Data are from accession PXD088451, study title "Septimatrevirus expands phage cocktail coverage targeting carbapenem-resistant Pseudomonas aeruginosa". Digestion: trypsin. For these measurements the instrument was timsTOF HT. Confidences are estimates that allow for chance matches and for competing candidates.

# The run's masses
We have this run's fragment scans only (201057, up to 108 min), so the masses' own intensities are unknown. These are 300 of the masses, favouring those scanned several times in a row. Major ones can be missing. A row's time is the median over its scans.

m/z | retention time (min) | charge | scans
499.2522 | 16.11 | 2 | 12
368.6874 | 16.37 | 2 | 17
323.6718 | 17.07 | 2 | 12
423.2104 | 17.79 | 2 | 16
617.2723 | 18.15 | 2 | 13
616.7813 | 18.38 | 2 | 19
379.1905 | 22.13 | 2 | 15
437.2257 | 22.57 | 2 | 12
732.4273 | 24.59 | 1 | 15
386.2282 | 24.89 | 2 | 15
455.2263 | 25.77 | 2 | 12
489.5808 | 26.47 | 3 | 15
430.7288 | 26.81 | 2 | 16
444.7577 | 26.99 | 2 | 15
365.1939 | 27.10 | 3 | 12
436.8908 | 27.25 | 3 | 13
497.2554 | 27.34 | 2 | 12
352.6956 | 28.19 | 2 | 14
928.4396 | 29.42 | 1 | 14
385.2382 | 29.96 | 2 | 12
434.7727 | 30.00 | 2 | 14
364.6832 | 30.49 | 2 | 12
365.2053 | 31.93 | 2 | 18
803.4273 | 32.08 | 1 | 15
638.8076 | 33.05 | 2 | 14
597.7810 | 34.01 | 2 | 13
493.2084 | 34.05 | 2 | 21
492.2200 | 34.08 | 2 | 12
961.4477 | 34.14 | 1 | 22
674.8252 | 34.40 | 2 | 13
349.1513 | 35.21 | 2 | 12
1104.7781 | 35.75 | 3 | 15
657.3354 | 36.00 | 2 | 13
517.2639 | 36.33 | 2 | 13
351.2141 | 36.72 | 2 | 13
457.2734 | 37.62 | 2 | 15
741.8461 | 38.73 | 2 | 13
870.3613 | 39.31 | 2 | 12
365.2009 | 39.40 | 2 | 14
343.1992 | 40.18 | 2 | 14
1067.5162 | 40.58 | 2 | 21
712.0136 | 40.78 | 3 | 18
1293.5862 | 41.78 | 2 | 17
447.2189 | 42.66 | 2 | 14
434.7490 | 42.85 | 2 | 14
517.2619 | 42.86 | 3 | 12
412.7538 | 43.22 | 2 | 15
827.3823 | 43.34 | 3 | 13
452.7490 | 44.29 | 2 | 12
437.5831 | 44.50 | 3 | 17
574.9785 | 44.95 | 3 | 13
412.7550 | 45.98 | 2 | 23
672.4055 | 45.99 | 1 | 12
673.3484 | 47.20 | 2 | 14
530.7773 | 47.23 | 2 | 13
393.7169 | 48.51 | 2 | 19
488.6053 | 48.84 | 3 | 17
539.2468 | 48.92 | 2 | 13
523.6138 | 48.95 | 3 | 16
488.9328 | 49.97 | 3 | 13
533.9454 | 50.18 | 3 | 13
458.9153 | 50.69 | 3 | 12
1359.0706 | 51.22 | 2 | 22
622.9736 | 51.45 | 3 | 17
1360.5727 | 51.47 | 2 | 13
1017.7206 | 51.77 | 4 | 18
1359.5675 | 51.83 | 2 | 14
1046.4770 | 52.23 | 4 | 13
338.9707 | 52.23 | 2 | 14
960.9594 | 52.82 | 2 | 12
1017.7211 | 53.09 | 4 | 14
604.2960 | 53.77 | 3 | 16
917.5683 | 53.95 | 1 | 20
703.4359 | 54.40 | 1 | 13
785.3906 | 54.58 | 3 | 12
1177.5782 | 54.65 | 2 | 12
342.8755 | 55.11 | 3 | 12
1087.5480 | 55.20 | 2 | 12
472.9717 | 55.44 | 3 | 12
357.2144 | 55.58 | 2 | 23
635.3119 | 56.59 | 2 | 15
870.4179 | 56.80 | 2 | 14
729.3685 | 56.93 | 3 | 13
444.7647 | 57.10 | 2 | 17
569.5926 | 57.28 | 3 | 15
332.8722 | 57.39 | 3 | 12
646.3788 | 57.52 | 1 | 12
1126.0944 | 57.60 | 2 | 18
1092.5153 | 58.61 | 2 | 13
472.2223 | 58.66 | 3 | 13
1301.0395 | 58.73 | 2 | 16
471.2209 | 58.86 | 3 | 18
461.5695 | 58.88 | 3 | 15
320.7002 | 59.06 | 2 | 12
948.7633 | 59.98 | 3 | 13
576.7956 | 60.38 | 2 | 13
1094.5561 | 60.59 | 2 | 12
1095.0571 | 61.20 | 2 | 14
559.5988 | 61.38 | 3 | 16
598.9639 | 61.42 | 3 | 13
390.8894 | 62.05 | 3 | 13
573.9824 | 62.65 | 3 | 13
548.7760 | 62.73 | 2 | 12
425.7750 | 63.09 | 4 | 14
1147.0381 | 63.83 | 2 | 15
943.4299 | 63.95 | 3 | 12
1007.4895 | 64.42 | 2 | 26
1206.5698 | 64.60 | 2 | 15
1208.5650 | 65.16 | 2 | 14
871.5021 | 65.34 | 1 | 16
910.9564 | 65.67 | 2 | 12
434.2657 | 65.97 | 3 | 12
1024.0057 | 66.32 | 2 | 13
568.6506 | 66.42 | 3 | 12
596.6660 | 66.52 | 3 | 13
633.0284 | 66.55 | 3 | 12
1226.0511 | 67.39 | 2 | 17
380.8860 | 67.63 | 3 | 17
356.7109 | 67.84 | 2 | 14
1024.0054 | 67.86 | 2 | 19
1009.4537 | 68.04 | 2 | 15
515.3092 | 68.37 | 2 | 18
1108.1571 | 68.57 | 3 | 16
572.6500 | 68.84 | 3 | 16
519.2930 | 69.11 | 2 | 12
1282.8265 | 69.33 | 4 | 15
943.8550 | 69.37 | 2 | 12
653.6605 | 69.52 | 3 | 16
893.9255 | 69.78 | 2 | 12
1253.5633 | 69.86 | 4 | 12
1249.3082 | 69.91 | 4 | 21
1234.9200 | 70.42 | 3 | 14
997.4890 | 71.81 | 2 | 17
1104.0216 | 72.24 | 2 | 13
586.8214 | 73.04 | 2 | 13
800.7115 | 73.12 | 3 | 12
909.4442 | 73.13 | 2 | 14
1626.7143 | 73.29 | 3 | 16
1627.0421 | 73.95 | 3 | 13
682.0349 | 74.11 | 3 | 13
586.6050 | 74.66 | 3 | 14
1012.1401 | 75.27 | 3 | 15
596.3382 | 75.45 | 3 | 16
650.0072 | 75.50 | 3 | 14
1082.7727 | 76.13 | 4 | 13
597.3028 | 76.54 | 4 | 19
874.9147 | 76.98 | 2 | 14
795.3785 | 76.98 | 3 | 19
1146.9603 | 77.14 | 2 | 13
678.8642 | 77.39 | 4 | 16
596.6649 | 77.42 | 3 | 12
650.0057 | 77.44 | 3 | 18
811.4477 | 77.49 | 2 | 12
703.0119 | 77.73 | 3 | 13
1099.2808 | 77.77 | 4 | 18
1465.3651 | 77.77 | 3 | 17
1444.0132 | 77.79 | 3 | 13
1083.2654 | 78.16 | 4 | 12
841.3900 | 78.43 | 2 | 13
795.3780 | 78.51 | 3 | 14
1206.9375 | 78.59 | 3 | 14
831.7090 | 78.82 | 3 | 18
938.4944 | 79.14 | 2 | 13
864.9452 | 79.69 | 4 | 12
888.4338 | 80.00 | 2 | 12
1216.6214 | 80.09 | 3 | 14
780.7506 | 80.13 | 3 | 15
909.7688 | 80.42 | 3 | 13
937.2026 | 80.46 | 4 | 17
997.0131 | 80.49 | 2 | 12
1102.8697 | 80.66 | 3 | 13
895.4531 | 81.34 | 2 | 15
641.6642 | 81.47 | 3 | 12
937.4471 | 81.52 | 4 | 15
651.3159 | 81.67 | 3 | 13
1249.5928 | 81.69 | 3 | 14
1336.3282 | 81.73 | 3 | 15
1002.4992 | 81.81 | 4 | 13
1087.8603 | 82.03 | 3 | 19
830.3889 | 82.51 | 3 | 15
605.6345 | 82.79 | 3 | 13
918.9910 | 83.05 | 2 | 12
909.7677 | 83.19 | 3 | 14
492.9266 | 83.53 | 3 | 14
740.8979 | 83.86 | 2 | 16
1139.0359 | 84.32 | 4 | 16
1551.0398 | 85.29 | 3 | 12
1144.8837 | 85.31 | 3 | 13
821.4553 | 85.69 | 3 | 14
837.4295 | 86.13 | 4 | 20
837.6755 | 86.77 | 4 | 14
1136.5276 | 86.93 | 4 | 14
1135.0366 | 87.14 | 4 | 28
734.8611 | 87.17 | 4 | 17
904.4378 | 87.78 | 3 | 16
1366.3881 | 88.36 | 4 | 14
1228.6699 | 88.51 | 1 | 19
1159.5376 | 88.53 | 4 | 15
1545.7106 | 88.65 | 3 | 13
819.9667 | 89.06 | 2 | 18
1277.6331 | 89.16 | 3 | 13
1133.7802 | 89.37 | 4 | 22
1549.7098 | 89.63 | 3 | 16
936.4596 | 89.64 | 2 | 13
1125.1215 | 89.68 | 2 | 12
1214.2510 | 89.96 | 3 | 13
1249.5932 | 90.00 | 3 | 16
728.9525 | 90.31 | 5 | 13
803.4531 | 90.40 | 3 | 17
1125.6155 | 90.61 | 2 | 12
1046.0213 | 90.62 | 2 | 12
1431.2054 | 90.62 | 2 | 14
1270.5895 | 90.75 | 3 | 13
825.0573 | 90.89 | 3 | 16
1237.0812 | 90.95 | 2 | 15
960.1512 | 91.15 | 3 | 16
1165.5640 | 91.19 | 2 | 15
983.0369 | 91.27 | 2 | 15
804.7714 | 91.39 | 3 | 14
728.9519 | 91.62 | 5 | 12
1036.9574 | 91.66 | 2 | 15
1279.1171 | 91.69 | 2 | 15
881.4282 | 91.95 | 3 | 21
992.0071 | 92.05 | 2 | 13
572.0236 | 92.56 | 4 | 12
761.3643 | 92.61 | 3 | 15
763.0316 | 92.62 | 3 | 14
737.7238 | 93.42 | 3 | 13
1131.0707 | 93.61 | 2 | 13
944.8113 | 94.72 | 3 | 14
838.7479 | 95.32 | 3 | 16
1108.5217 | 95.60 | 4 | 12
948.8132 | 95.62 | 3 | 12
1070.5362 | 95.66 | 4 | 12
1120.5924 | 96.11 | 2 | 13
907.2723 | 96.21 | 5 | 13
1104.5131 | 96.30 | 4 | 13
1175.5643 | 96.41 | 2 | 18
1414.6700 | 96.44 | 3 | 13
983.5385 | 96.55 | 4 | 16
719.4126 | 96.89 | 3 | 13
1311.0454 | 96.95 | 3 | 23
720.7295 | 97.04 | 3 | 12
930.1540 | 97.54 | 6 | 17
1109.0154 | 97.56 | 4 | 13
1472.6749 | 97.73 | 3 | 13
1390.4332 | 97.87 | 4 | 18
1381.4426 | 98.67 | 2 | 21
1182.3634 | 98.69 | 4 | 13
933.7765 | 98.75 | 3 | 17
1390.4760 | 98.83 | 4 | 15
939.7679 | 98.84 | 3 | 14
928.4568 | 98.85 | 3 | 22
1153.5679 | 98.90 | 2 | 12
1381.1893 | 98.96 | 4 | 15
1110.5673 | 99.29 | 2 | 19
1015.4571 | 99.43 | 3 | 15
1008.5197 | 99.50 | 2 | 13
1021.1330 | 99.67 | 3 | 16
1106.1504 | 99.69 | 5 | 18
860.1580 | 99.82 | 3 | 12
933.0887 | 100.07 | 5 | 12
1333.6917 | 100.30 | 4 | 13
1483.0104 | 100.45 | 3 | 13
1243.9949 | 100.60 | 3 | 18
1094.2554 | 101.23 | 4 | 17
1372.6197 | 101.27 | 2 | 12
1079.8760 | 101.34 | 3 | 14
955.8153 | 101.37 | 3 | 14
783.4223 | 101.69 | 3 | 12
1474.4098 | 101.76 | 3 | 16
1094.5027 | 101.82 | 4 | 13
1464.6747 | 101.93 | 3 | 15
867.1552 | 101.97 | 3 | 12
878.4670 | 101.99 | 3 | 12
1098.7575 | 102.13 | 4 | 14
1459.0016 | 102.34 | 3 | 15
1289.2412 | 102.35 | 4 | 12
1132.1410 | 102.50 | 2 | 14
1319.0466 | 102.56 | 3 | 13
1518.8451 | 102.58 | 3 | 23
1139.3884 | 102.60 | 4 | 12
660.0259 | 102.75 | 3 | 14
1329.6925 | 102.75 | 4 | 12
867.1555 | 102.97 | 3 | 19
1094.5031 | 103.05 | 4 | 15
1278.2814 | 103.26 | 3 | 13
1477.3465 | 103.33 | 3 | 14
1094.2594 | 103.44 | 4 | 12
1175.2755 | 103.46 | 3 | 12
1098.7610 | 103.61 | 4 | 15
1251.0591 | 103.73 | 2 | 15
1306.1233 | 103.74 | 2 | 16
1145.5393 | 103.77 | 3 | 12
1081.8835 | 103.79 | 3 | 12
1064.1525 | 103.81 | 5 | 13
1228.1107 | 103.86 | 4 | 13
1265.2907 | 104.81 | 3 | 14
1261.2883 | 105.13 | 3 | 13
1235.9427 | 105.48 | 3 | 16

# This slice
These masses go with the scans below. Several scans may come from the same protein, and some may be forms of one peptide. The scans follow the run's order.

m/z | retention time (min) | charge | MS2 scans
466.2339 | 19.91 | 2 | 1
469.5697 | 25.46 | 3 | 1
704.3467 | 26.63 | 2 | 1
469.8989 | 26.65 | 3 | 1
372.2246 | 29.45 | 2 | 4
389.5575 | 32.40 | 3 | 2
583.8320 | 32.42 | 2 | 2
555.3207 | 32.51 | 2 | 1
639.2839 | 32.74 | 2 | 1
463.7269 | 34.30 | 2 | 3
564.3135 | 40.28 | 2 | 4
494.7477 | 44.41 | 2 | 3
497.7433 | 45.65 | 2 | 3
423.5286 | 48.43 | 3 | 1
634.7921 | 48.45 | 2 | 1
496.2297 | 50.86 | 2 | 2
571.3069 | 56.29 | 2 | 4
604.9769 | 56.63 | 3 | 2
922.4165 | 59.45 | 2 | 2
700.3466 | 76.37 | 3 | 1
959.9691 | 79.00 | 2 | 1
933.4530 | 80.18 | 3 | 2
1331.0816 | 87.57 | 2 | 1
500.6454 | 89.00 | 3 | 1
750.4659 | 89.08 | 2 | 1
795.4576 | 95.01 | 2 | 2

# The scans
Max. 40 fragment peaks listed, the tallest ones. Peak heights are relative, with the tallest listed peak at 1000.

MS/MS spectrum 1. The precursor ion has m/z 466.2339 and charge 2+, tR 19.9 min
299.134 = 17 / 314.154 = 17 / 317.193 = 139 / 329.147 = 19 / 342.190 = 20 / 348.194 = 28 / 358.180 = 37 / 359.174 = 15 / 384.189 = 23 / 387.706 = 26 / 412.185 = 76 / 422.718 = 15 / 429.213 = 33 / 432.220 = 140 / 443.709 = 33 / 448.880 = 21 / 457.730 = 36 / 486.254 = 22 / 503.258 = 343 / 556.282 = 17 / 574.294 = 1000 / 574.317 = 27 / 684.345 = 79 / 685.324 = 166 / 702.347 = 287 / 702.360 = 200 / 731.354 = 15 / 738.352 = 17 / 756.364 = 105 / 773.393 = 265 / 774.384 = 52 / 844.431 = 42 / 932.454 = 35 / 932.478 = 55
Ranking:
1. SAAQAADAAR: almost certain, 99%
Ions assigned: 317.193 is y3, 432.220 is y4, 503.258 is y5, 574.294 is y6, 702.347 is y7, 773.393 is y8, 844.431 is y9, 422.718 is y9^2, 429.213 is b5, 556.282 is y6-H2O, 684.345 is y7-H2O, 685.324 is y7-NH3, 756.364 is y8-NH3, 412.185 is b5-NH3, 329.147 is int. AADA

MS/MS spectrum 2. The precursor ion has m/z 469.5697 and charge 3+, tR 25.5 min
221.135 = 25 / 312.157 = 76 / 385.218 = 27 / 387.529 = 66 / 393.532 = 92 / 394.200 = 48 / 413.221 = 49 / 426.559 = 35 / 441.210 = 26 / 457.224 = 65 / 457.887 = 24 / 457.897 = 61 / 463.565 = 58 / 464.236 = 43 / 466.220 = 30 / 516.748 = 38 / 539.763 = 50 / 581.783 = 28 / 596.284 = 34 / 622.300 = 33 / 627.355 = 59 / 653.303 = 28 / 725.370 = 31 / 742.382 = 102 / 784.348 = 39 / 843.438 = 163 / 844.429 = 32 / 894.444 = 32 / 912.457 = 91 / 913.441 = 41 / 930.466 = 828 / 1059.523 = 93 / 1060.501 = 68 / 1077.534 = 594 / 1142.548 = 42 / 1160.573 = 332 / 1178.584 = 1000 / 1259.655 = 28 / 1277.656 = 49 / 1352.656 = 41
Ranking:
1. EVTFSTDKNHTK: almost certain, 99%
Ions assigned: 385.218 is y3, 627.355 is y5, 742.382 is y6, 843.438 is y7, 930.466 is y8, 1077.534 is y9, 1178.584 is y10, 393.532 is y10^3, 1277.656 is y11, 725.370 is y6-NH3, 413.221 is y7-H2O^2, 912.457 is y8-H2O, 913.441 is y8-NH3, 457.224 is y8-NH3^2, 1059.523 is y9-H2O, 1060.501 is y9-NH3, 1160.573 is y10-H2O, 1259.655 is y11-H2O, 312.157 is b3-H2O, 463.565 is parent-H2O^3

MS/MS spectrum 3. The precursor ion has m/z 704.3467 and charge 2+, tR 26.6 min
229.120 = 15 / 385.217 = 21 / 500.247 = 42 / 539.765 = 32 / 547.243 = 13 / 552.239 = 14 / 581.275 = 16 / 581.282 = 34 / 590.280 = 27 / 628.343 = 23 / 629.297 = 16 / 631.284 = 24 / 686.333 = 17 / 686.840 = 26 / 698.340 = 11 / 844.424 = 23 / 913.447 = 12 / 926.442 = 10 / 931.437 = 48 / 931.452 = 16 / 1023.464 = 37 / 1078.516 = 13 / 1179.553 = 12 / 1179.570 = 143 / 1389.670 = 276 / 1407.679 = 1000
Compared with scan 2, this peptide measures about 0.99 Da heavier. Shared peaks include that scan's y3. Shifted by that mass: that scan's y5 to 628.343, y7 to 844.424, y8 to 931.452, y9 to 1078.516, y10 to 1179.570.
Ranking:
1. EVTFSTDKN(deam)HTK: almost certain, 99%
Ions assigned: 385.217 is y3, 500.247 is y4, 628.343 is y5, 844.424 is y7, 931.452 is y8, 1078.516 is y9, 539.765 is y9^2, 1179.570 is y10, 590.280 is y10^2, 229.120 is b2, 1023.464 is b9, 631.284 is b11^2, 913.447 is y8-H2O, 581.282 is y10-H2O^2, 1407.679 is parent

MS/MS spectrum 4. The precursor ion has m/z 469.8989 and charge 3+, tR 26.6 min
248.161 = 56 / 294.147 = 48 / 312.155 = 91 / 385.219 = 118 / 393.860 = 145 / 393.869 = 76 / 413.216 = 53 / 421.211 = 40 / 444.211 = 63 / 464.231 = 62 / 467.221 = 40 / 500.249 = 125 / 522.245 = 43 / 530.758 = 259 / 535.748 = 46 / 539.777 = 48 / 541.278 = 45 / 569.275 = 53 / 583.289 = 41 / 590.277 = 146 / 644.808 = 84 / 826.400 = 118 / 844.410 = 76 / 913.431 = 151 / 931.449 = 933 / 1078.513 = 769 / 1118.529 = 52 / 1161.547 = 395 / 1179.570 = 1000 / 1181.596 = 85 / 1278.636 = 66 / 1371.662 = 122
The same neutral mass as scan 3, in a different charge state and at about the same time. Shared peaks include scan 3's y3, y4, y7, y8, y9, y10 and y10^2.
Ranking:
1. EVTFSTDKN(deam)HTK: almost certain, 99%
Ions assigned: 248.161 is y2, 385.219 is y3, 500.249 is y4, 844.410 is y7, 931.449 is y8, 1078.513 is y9, 1179.570 is y10, 590.277 is y10^2, 393.860 is y10^3, 1278.636 is y11, 826.400 is y7-H2O, 913.431 is y8-H2O, 530.758 is y9-H2O^2, 1161.547 is y10-H2O, 312.155 is b3-H2O

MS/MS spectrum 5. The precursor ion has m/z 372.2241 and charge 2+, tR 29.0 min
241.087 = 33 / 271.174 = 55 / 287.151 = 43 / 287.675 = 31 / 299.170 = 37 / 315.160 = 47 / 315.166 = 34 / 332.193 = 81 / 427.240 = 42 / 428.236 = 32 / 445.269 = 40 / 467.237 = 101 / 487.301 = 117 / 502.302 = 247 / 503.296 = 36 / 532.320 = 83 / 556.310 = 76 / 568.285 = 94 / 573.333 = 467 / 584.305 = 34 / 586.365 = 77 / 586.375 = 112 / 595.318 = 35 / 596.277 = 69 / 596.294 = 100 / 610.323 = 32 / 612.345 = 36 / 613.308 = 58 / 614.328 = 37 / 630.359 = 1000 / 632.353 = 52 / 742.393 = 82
Ranking:
1. LGAGLQGK: almost certain, 99%
Ions assigned: 332.193 is y3, 445.269 is y4, 502.302 is y5, 573.333 is y6, 630.359 is y7, 299.170 is b4, 315.166 is y3-NH3, 556.310 is y6-NH3, 271.174 is a4

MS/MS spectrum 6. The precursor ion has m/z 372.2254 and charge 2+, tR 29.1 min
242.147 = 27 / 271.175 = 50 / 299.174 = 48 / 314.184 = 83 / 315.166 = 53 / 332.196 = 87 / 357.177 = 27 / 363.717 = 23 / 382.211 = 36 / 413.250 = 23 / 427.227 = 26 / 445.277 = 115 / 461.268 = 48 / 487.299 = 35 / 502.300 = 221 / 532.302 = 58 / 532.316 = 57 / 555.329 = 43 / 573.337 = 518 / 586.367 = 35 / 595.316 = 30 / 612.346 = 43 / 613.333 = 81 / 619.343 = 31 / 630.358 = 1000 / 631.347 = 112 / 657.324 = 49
The same precursor as scan 5 and at about the same time. Shared peaks include scan 5's b4, y3, y4, y5, y6 and y7.
Ranking:
1. LGAGLQGK: almost certain, 99%
Ions assigned: 332.196 is y3, 445.277 is y4, 502.300 is y5, 573.337 is y6, 630.358 is y7, 242.147 is b3, 299.174 is b4, 314.184 is y3-H2O, 315.166 is y3-NH3, 613.333 is y7-NH3, 271.175 is a4, 363.717 is parent-NH3^2

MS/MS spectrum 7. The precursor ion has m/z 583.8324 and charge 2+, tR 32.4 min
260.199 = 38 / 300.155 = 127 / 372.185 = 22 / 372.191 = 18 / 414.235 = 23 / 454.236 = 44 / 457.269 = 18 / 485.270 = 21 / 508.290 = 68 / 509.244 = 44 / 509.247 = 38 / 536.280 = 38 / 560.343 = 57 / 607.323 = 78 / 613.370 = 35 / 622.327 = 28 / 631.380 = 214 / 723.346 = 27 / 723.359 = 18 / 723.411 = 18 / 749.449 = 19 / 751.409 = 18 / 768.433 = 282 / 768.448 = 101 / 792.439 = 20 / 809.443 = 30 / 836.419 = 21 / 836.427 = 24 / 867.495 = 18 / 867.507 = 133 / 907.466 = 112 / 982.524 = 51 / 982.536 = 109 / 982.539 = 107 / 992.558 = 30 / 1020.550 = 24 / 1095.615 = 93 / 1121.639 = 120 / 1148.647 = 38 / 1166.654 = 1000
Ranking:
1. ALDVHAK(cam)DLK: more likely than not, 75%
2. something else: less likely, 25%
Ions assigned: 260.199 is y2, 560.343 is y4, 631.380 is y5, 768.433 is y6, 867.507 is y7, 982.536 is y8, 1095.615 is y9, 300.155 is b3, 536.280 is b5, 607.323 is b6, 792.439 is b7, 907.466 is b8, 454.236 is b8^2, 1020.550 is b9, 613.370 is y5-H2O, 751.409 is y6-NH3, 508.290 is a5, 992.558 is a9, 1166.654 is parent, 372.191 is int. AK(cam)D, 414.235 is int. K(cam)DL, 485.270 is int. AK(cam)DL, 509.247 is int. HAK(cam)D

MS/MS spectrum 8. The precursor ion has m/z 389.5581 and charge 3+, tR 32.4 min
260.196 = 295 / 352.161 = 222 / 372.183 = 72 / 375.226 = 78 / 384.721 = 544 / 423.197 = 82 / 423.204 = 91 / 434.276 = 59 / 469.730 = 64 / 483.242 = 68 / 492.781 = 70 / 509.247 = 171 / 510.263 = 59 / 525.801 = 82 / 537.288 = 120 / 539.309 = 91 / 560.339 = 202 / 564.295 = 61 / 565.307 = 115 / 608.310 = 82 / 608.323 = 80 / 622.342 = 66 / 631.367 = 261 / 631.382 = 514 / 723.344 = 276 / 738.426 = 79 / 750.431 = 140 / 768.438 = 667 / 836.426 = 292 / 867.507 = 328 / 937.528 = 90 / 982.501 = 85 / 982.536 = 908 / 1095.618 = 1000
Ranking:
1. ALDVHAK(cam)DLK: more likely than not, 75%
2. something else: less likely, 25%
Ions assigned: 260.196 is y2, 375.226 is y3, 560.339 is y4, 631.382 is y5, 768.438 is y6, 384.721 is y6^2, 867.507 is y7, 982.536 is y8, 1095.618 is y9, 750.431 is y6-H2O, 539.309 is y9-H2O^2, 352.161 is int. DVH, 423.197 is int. DVHA, 509.247 is int. HAK(cam)D

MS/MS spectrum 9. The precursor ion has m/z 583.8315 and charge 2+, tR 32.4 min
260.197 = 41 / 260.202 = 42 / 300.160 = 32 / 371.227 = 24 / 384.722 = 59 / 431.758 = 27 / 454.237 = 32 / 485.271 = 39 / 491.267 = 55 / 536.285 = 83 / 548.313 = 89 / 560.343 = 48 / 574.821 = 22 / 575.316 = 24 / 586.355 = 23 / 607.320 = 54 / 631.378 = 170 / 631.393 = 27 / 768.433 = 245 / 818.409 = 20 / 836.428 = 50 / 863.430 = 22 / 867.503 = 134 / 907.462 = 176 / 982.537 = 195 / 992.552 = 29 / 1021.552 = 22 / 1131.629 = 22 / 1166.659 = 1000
Ranking:
1. ALDVHAK(cam)DLK: more likely than not, 65%
2. ALDVHAKD(cam)LK: less likely, 5%
3. something else: less likely, 30%
Ions assigned for the leading candidate: 260.197 is y2, 560.343 is y4, 631.378 is y5, 768.433 is y6, 384.722 is y6^2, 867.503 is y7, 982.537 is y8, 548.313 is y9^2, 300.160 is b3, 536.285 is b5, 607.320 is b6, 907.462 is b8, 454.237 is b8^2, 574.821 is parent-H2O^2, 575.316 is parent-NH3^2, 1166.659 is parent, 485.271 is int. AK(cam)DL

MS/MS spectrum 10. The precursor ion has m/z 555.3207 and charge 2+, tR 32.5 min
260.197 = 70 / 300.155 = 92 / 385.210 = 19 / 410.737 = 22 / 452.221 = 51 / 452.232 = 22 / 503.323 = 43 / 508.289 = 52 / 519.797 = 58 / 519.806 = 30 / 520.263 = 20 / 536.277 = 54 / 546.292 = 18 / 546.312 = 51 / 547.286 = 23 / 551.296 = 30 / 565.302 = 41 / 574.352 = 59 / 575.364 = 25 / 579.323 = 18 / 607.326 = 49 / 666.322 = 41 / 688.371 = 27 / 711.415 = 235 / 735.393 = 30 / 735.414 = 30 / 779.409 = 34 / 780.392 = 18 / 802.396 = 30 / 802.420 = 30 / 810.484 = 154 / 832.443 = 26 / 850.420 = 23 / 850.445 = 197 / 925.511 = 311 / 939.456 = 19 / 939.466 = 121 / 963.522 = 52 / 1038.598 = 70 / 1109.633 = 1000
Ranking:
1. ALDVHAKDLK: almost certain, 99%
Ions assigned: 260.197 is y2, 503.323 is y4, 574.352 is y5, 711.415 is y6, 810.484 is y7, 925.511 is y8, 1038.598 is y9, 519.797 is y9^2, 300.155 is b3, 536.277 is b5, 607.326 is b6, 735.414 is b7, 850.445 is b8, 963.522 is b9, 832.443 is b8-H2O, 508.289 is a5, 579.323 is a6, 546.312 is parent-H2O^2, 1109.633 is parent

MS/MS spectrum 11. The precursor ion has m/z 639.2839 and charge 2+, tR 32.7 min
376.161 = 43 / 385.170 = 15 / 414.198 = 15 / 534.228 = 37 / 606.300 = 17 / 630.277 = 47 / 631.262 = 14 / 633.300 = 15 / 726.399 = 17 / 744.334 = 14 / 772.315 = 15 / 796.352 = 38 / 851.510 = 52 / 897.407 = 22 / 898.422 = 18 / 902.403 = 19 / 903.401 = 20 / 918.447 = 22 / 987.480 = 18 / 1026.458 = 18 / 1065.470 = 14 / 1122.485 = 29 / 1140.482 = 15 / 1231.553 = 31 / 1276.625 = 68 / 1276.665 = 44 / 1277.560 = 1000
Ranking:
1. HNETYVSAYGH: almost certain, 99%
Ions assigned: 376.161 is y3, 534.228 is y5, 633.300 is y6, 796.352 is y7, 897.407 is y8, 1026.458 is y9, 1140.482 is y10, 744.334 is b6, 902.403 is b8, 1065.470 is b9, 1122.485 is b10, 630.277 is parent-H2O^2, 1277.560 is parent, 903.401 is b8+i

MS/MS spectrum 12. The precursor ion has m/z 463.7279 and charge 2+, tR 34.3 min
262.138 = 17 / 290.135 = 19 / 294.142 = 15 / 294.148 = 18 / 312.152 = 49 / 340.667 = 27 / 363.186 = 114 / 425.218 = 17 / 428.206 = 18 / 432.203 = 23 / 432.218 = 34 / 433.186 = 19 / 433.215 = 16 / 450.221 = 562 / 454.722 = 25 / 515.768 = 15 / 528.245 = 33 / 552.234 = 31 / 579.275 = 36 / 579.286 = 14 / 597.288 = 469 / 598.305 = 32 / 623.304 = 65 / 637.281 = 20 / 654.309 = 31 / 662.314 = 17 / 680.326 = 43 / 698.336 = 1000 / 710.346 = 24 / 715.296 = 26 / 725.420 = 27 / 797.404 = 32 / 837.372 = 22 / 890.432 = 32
Relative to scan 2, the neutral mass is about 480.25 Da lighter. Shifted by that mass: that scan's y6 to 262.138 (y2 here), y7 to 363.186 (y3 here), y8 to 450.221 (y4 here), y9 to 597.288 (y5 here), y10 to 698.336 (y6 here).
Ranking:
1. EVTFSTDK: almost certain, 99%
Ions assigned: 262.138 is y2, 363.186 is y3, 450.221 is y4, 597.288 is y5, 698.336 is y6, 797.404 is y7, 432.203 is y4-H2O, 433.186 is y4-NH3, 579.275 is y5-H2O, 680.326 is y6-H2O, 340.667 is y6-H2O^2, 312.152 is b3-H2O, 454.722 is parent-H2O^2

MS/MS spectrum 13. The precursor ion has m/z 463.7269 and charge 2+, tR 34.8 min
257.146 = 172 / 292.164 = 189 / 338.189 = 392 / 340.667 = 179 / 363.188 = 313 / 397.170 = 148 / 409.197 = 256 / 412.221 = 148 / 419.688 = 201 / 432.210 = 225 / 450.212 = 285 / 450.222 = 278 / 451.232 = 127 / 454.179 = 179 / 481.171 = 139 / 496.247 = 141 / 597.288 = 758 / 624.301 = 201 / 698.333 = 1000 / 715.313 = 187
The same precursor as scan 12 and at about the same time. Shared peaks include that scan's y3, y4, y5 and y6.
Ranking:
1. EVTFSTDK: almost certain, 99%
Ions assigned: 363.188 is y3, 450.222 is y4, 597.288 is y5, 698.333 is y6, 432.210 is y4-H2O, 340.667 is y6-H2O^2

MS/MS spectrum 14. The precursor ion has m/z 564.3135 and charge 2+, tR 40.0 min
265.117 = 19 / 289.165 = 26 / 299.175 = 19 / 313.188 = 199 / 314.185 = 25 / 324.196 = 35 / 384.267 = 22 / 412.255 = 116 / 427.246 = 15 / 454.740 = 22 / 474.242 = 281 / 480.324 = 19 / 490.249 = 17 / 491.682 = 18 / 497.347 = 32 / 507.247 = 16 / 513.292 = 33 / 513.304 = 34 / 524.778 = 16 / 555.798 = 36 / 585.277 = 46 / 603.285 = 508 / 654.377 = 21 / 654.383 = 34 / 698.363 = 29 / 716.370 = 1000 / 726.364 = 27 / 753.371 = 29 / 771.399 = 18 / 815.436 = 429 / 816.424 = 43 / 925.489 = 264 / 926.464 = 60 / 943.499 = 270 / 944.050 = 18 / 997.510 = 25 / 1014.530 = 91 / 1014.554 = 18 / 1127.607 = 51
Ranking:
1. LAQVLEGQGGR: almost certain, 99%
Ions assigned: 289.165 is y3, 474.242 is y5, 603.285 is y6, 716.370 is y7, 815.436 is y8, 943.499 is y9, 1014.530 is y10, 313.188 is b3, 412.255 is b4, 654.383 is b6, 585.277 is y6-H2O, 698.363 is y7-H2O, 925.489 is y9-H2O, 926.464 is y9-NH3, 997.510 is y10-NH3, 555.798 is parent-NH3^2

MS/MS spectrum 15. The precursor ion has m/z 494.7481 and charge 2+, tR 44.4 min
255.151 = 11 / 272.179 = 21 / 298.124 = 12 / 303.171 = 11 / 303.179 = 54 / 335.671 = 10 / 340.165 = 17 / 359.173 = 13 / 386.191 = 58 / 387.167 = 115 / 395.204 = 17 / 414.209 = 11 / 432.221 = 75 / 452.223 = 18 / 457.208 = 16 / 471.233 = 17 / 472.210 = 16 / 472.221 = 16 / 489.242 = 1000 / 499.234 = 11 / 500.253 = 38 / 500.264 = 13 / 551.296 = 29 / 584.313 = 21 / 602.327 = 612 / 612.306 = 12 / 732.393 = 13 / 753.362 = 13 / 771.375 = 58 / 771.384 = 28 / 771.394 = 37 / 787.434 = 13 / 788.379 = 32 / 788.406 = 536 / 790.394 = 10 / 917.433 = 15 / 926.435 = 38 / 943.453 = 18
Ranking:
1. AEWLGEGAR: almost certain, 99%
Ions assigned: 303.179 is y3, 432.221 is y4, 489.242 is y5, 602.327 is y6, 788.406 is y7, 387.167 is b3, 500.253 is b4, 414.209 is y4-H2O, 471.233 is y5-H2O, 584.313 is y6-H2O, 771.375 is y7-NH3, 386.191 is y7-NH3^2, 359.173 is a3

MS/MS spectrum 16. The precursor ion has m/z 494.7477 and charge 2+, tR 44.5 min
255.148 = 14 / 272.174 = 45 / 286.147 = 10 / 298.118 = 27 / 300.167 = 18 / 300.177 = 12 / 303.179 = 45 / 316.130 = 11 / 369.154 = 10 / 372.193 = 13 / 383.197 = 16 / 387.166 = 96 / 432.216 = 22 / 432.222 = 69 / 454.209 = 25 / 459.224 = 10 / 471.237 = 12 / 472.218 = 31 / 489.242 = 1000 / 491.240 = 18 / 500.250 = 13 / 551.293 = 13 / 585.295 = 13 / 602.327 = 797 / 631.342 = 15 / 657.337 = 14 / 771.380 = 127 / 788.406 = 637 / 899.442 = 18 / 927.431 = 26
Same precursor as scan 15 and at about the same time. Shared peaks include that scan's b3, b4, y3, y4, y5, y6 and y7.
Ranking:
1. AEWLGEGAR: almost certain, 99%
Ions assigned: 303.179 is y3, 432.222 is y4, 489.242 is y5, 602.327 is y6, 788.406 is y7, 459.224 is y8^2, 387.166 is b3, 500.250 is b4, 286.147 is y3-NH3, 471.237 is y5-H2O, 472.218 is y5-NH3, 585.295 is y6-NH3, 771.380 is y7-NH3, 899.442 is y8-H2O, 369.154 is b3-H2O, 298.118 is int. EW-H2O, 316.130 is int. EW

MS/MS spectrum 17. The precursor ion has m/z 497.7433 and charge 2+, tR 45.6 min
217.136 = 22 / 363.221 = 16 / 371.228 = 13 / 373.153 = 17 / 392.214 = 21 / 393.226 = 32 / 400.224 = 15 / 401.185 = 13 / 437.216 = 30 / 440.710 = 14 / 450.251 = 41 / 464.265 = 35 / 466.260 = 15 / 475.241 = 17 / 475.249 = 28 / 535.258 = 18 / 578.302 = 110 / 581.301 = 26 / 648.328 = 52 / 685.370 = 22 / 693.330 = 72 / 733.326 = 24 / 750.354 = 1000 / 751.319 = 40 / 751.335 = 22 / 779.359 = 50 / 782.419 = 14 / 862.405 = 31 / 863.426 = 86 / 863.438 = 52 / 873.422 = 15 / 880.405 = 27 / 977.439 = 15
Ranking:
1. MIGDNAAFR: almost certain, 99%
Ions assigned: 393.226 is y3, 464.265 is y4, 578.302 is y5, 693.330 is y6, 750.354 is y7, 863.438 is y8, 733.326 is y7-NH3, 217.136 is a2

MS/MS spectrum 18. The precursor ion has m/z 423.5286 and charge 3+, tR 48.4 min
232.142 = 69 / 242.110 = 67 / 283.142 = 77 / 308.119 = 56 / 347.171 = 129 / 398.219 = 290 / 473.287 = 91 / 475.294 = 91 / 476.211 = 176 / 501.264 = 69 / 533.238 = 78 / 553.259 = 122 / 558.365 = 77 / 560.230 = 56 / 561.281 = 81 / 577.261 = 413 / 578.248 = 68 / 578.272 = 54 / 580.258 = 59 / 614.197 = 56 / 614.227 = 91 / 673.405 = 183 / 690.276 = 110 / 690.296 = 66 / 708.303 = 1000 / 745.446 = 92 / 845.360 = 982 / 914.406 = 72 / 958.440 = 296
Ranking:
1. YFIHMTEDGR: almost certain, 99%
Ions assigned: 232.142 is y2, 347.171 is y3, 476.211 is y4, 577.261 is y5, 708.303 is y6, 845.360 is y7, 958.440 is y8, 553.259 is y9^2, 561.281 is b4, 560.230 is y5-NH3, 690.296 is y6-H2O, 283.142 is a2, 398.219 is int. FIH

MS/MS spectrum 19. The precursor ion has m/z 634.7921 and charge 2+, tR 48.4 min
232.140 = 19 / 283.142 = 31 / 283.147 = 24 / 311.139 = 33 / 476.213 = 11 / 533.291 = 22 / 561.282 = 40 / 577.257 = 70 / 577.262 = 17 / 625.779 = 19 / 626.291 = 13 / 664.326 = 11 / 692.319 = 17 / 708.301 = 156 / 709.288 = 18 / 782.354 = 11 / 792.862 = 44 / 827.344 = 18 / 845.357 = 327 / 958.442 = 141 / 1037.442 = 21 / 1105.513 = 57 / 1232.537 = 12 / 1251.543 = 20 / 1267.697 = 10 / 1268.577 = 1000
Same neutral mass as scan 18, at another charge and at about the same time. Shared peaks include that scan's b4, y2, y4, y5, y6, y7 and y8.
Ranking:
1. YFIHMTEDGR: almost certain, 99%
Ions assigned: 232.140 is y2, 476.213 is y4, 577.257 is y5, 708.301 is y6, 845.357 is y7, 958.442 is y8, 1105.513 is y9, 311.139 is b2, 561.282 is b4, 692.319 is b5, 1037.442 is b8, 827.344 is y7-H2O, 283.142 is a2, 533.291 is a4, 664.326 is a5, 625.779 is parent-H2O^2, 1268.577 is parent

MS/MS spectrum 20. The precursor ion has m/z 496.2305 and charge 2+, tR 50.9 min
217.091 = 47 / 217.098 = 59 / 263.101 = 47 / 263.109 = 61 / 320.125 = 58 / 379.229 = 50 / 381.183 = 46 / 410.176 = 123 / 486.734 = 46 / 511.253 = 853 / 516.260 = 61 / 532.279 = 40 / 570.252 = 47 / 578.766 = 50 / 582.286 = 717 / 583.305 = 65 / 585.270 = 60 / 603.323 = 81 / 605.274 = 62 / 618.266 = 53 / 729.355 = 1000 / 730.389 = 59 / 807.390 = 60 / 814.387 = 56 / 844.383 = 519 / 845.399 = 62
Ranking:
1. FDFAGGSYK: almost certain, 99%
Ions assigned: 511.253 is y5, 582.286 is y6, 729.355 is y7, 844.383 is y8, 263.101 is b2, 410.176 is b3

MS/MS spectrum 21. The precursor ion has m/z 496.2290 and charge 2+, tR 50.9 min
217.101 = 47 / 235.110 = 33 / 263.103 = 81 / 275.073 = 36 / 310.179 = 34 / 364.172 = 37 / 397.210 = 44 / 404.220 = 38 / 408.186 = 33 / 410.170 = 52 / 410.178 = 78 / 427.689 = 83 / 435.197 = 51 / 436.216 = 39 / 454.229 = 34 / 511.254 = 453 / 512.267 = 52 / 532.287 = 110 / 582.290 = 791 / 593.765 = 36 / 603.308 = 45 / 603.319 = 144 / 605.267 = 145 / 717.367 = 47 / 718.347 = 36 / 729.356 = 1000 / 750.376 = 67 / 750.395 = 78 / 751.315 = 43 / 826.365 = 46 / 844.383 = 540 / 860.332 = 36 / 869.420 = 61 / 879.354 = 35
Same precursor as scan 20 and at about the same time. Shared peaks include that scan's b2, b3, y5, y6, y7 and y8.
Ranking:
1. FDFAGGSYK: almost certain, 99%
Ions assigned: 310.179 is y2, 397.210 is y3, 454.229 is y4, 511.254 is y5, 582.290 is y6, 729.356 is y7, 844.383 is y8, 263.103 is b2, 410.170 is b3, 436.216 is y4-H2O, 826.365 is y8-H2O, 235.110 is a2

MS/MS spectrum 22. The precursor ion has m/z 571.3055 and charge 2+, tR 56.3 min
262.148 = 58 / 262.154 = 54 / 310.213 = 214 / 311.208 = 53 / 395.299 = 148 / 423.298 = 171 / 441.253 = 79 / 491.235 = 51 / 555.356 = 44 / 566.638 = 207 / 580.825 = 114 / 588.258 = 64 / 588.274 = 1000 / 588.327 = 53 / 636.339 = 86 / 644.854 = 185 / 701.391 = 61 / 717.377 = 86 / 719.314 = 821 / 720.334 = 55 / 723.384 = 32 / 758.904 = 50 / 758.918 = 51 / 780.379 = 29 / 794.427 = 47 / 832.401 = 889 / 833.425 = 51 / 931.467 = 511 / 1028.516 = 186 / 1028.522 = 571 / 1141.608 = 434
Ranking:
1. LPVIMPNDSR: almost certain, 99%
Ions assigned: 262.154 is y2, 588.274 is y5, 719.314 is y6, 832.401 is y7, 931.467 is y8, 1028.522 is y9, 310.213 is b3, 423.298 is b4, 1141.608 is parent, 441.253 is int. PVIM

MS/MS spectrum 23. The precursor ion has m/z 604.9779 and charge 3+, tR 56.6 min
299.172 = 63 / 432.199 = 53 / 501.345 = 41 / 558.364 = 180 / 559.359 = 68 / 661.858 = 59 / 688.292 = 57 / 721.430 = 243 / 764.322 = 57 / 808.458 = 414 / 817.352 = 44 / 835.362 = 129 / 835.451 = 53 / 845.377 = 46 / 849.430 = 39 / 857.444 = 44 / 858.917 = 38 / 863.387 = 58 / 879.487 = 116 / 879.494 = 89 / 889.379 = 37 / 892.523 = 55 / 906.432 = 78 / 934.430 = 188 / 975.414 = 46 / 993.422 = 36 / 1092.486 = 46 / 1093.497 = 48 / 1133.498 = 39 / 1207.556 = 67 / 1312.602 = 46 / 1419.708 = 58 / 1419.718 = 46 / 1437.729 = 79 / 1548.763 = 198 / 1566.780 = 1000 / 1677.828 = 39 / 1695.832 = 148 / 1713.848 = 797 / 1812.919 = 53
Ranking:
1. VFEDRDTAASYGLQLK: almost certain, 99%
Ions assigned: 501.345 is y4, 558.364 is y5, 721.430 is y6, 808.458 is y7, 879.494 is y8, 661.858 is y12^2, 1437.729 is y13, 1566.780 is y14, 1713.848 is y15, 863.387 is b7, 432.199 is b7^2, 934.430 is b8, 1092.486 is b10, 1419.718 is y13-H2O, 1548.763 is y14-H2O, 1695.832 is y15-H2O, 845.377 is b7-H2O, 906.432 is a8, 1812.919 is parent, 299.172 is int. GLQ, 1093.497 is b10+i

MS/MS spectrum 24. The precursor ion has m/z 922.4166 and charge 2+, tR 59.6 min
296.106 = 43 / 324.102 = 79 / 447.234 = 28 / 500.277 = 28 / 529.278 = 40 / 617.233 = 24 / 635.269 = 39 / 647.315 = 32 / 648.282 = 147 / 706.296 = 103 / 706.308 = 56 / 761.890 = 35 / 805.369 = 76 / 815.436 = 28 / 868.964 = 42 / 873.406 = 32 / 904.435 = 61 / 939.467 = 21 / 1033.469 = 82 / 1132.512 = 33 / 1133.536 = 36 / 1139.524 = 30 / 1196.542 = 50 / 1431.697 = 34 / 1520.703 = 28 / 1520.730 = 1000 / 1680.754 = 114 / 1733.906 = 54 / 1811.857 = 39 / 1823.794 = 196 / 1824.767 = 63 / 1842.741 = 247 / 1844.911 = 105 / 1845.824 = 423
Ranking:
1. YC(cam)PAGVYEVVANDDGSK: almost certain, 99%
Ions assigned: 635.269 is y6, 706.296 is y7, 805.369 is y8, 904.435 is y9, 1033.469 is y10, 1196.542 is y11, 1520.730 is y15, 1680.754 is y16, 324.102 is b2, 648.282 is b6, 296.106 is a2

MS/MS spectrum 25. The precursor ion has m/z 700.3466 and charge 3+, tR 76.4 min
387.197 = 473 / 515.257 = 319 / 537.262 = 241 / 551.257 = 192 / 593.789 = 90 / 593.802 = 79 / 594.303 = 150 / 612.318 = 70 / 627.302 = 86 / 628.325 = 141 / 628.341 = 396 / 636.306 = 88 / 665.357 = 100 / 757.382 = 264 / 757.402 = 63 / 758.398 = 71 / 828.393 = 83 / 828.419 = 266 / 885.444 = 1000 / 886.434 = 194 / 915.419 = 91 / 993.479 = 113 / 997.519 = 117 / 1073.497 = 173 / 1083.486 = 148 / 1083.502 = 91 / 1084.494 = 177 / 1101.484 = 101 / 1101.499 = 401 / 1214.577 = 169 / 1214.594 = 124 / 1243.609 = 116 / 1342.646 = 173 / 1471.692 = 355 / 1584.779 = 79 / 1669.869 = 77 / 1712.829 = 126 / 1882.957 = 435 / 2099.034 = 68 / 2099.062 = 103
Ranking:
1. IYEGHDLSWLGAELQPDR: almost certain, 99%
Ions assigned: 387.197 is y3, 515.257 is y4, 628.341 is y5, 757.382 is y6, 828.419 is y7, 885.444 is y8, 993.479 is y17^2, 828.393 is b7, 915.419 is b8, 1101.499 is b9, 551.257 is b9^2, 1214.577 is b10, 636.306 is b11^2, 1342.646 is b12, 1471.692 is b13, 1584.779 is b14, 1712.829 is b15, 1083.486 is b9-H2O, 627.302 is b11-H2O^2, 1084.494 is b9-H2O+i

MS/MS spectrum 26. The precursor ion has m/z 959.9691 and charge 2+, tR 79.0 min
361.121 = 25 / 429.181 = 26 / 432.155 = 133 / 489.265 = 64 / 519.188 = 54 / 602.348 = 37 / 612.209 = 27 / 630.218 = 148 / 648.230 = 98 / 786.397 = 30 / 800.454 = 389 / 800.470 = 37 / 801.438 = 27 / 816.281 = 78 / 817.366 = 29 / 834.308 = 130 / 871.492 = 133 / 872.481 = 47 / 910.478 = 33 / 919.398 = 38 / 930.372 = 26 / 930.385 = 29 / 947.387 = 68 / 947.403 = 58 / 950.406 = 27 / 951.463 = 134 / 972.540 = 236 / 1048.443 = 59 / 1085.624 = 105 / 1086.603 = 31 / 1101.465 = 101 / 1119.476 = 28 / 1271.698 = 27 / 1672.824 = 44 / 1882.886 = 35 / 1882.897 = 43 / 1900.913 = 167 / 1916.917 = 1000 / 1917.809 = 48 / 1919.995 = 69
Ranking:
1. NMDASEWLTAPTLNEVK: almost certain, 99%
Ions assigned: 489.265 is y4, 602.348 is y5, 800.454 is y7, 871.492 is y8, 972.540 is y9, 1085.624 is y10, 1271.698 is y11, 361.121 is b3, 432.155 is b4, 519.188 is b5, 648.230 is b6, 834.308 is b7, 947.387 is b8, 1048.443 is b9, 1119.476 is b10, 630.218 is b6-H2O, 930.372 is b8-NH3, 1101.465 is b10-H2O, 919.398 is a8, 951.463 is parent-NH3^2

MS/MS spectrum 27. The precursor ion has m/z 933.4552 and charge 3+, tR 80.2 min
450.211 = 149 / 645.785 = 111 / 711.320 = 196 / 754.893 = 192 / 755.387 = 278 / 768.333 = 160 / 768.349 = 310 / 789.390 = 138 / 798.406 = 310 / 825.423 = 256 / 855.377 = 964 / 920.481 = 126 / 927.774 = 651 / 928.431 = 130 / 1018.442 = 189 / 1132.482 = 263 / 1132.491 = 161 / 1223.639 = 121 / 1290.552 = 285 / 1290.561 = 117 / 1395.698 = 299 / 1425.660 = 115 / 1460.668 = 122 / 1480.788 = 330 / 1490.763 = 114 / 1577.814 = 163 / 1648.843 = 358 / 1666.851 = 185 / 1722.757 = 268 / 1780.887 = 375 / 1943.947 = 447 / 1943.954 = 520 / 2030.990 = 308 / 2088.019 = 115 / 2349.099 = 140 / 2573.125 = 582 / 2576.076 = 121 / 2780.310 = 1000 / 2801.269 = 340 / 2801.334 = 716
Ranking:
1. LHLIANEEGVFDGISANYSGGGFSGMR: highly likely, 90%
Ions assigned: 450.211 is y4, 711.320 is y7, 768.349 is y8, 855.377 is y9, 1018.442 is y10, 1132.482 is y11, 1290.552 is y13, 645.785 is y13^2, 1460.668 is y15, 1722.757 is y17, 920.481 is b8, 1223.639 is b11, 1395.698 is b13, 754.893 is b14^2, 798.406 is b15^2, 1666.851 is b16, 1780.887 is b17, 1943.947 is b18, 2030.990 is b19, 2088.019 is b20, 2349.099 is b23, 1490.763 is b14-H2O, 1577.814 is b15-H2O, 789.390 is b15-H2O^2, 1648.843 is b16-H2O, 825.423 is b16-NH3^2, 927.774 is parent-NH3^3

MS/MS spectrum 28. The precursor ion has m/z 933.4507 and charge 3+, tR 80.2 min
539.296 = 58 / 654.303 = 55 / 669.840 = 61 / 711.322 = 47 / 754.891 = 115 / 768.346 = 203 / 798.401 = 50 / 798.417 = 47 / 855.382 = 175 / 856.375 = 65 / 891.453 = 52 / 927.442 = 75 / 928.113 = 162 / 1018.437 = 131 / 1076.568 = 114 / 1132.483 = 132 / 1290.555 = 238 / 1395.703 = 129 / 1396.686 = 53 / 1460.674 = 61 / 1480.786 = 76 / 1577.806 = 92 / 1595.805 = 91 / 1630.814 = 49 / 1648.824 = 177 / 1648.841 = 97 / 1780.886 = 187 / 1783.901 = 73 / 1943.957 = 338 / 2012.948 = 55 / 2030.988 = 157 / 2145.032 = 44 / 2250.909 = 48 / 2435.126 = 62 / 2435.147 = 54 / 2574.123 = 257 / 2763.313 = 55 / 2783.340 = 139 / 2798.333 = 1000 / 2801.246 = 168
Same precursor as scan 27 and at about the same time. Shared peaks include that scan's b19, y7, y8, y9, y10, y11, y13 and y15.
Ranking:
1. LHLIANEEGVFDGISANYSGGGFSGMR: highly likely, 90%
Ions assigned: 654.303 is y6, 711.322 is y7, 768.346 is y8, 855.382 is y9, 1018.437 is y10, 1132.483 is y11, 1290.555 is y13, 1460.674 is y15, 2435.126 is y24, 1076.568 is b10, 669.840 is b12^2, 1395.703 is b13, 754.891 is b14^2, 1595.805 is b15, 798.401 is b15^2, 1780.886 is b17, 1943.957 is b18, 2030.988 is b19, 2145.032 is b21, 1577.806 is b15-H2O, 1648.841 is b16-H2O, 2012.948 is b19-H2O, 927.442 is parent-H2O^3, 2798.333 is parent

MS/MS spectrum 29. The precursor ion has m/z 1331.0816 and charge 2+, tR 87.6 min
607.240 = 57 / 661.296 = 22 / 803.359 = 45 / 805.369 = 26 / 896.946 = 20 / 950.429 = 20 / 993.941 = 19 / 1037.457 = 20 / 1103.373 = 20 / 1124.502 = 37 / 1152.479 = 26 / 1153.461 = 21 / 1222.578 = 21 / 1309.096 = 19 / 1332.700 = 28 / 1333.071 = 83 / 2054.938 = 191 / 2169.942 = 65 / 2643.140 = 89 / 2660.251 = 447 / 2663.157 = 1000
Ranking:
1. NDYVDPVFSDPTWGVSDQDMFAR: highly likely, 90%
Ions assigned: 2054.938 is y18, 2169.942 is y19, 607.240 is b5, 803.359 is b7, 950.429 is b8, 1037.457 is b9, 1152.479 is b10

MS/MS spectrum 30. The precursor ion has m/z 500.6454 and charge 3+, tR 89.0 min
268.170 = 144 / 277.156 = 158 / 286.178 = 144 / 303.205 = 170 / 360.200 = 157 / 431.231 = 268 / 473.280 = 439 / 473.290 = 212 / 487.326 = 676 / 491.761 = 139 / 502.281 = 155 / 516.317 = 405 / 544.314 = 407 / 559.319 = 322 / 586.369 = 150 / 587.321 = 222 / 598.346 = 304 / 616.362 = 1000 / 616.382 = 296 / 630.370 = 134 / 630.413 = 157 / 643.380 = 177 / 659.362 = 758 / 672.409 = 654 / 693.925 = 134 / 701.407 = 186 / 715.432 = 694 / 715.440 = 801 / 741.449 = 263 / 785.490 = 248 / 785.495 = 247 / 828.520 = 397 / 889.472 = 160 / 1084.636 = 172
Ranking:
1. LKPGLYLVEALVGK: almost certain, 99%
Ions assigned: 303.205 is y3, 487.326 is y5, 616.362 is y6, 715.432 is y7, 828.520 is y8, 693.925 is y13^2, 672.409 is b6, 785.490 is b7, 1084.636 is b10, 286.178 is y3-NH3, 598.346 is y6-H2O, 544.314 is y10-NH3^2, 277.156 is int. LY, 431.231 is int. PGLY, 643.380 is int. PGLYLV

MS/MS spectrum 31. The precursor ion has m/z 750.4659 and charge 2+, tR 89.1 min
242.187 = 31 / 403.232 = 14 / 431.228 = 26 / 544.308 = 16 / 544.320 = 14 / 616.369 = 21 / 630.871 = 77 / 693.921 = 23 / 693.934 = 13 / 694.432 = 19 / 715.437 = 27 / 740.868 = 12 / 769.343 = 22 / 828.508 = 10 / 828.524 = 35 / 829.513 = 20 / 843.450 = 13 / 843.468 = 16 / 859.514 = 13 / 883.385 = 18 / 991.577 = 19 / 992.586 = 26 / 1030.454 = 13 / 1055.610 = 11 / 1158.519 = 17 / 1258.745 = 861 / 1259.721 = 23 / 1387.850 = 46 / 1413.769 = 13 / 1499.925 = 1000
The same neutral mass as scan 30, at another charge and at about the same time. The peaks in common include scan 30's y6, y7, y8 and y13^2.
Ranking:
1. LKPGLYLVEALVGK: highly likely, 90%
Ions assigned: 616.369 is y6, 715.437 is y7, 828.524 is y8, 991.577 is y9, 1258.745 is y12, 693.921 is y13^2, 242.187 is b2, 544.320 is y10-NH3^2, 1499.925 is parent, 431.228 is int. PGLY

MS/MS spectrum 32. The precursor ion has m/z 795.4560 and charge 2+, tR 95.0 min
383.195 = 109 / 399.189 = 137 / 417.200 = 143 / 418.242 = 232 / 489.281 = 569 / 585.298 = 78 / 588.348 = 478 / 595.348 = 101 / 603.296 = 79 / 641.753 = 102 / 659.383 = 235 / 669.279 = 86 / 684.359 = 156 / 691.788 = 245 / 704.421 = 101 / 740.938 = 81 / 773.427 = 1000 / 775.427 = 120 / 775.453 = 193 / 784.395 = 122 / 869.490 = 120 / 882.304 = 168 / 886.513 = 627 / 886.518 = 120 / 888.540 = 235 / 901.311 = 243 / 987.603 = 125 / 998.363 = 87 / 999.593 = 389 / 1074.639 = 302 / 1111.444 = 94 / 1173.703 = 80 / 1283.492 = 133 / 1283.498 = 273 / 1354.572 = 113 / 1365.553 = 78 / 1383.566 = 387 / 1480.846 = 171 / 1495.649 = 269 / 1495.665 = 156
Ranking:
1. DTSLVSVIAITELTK: highly likely, 90%
Ions assigned: 704.421 is y6, 775.453 is y7, 888.540 is y8, 987.603 is y9, 1074.639 is y10, 1173.703 is y11, 417.200 is b4, 603.296 is b6, 399.189 is b4-H2O, 684.359 is b7-H2O

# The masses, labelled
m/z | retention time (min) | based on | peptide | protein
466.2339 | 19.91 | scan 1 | SAAQAADAAR | -
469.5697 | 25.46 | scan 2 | EVTFSTDKNHTK | Uncharacterized protein (A0A6M4B7C4)
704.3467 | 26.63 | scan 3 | EVTFSTDKN(deam)HTK | Uncharacterized protein (A0A6M4B7C4)
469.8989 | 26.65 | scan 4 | EVTFSTDKN(deam)HTK | Uncharacterized protein (A0A6M4B7C4)
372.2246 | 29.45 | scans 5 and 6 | LGAGLQGK | -
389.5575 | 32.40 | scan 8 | ALDVHAK(cam)DLK (uncertain) | -
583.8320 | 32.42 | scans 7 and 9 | ALDVHAK(cam)DLK (uncertain) | -
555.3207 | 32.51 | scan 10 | ALDVHAKDLK | -
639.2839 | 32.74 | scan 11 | HNETYVSAYGH | -
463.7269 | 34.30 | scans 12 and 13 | EVTFSTDK | Uncharacterized protein (A0A6M4B7C4)
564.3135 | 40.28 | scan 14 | LAQVLEGQGGR | -
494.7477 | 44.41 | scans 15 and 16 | AEWLGEGAR | Uncharacterized protein (A0A6M4B7C4)
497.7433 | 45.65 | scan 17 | MIGDNAAFR | -
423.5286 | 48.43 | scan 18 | YFIHMTEDGR | Uncharacterized protein (A0A6M4B7C4)
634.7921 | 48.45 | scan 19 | YFIHMTEDGR | Uncharacterized protein (A0A6M4B7C4)
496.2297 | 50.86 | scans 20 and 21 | FDFAGGSYK | -
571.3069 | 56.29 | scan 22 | LPVIMPNDSR | -
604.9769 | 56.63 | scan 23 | VFEDRDTAASYGLQLK | -
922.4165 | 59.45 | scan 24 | YC(cam)PAGVYEVVANDDGSK | -
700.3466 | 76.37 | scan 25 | IYEGHDLSWLGAELQPDR | -
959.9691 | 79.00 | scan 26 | NMDASEWLTAPTLNEVK | -
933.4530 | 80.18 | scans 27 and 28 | LHLIANEEGVFDGISANYSGGGFSGMR | -
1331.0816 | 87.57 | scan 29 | NDYVDPVFSDPTWGVSDQDMFAR | -
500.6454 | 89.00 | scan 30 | LKPGLYLVEALVGK | -
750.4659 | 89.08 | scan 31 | LKPGLYLVEALVGK | -
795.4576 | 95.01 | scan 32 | DTSLVSVIAITELTK | -

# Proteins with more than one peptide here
- Scans 2, 3, 4, 12, 13, 15, 16, 18 and 19: 4 peptides of Uncharacterized protein (A0A6M4B7C4, Pseudomonas phage Epa15). These scans cover residues 4-15 and 30-48 of its 76 residues.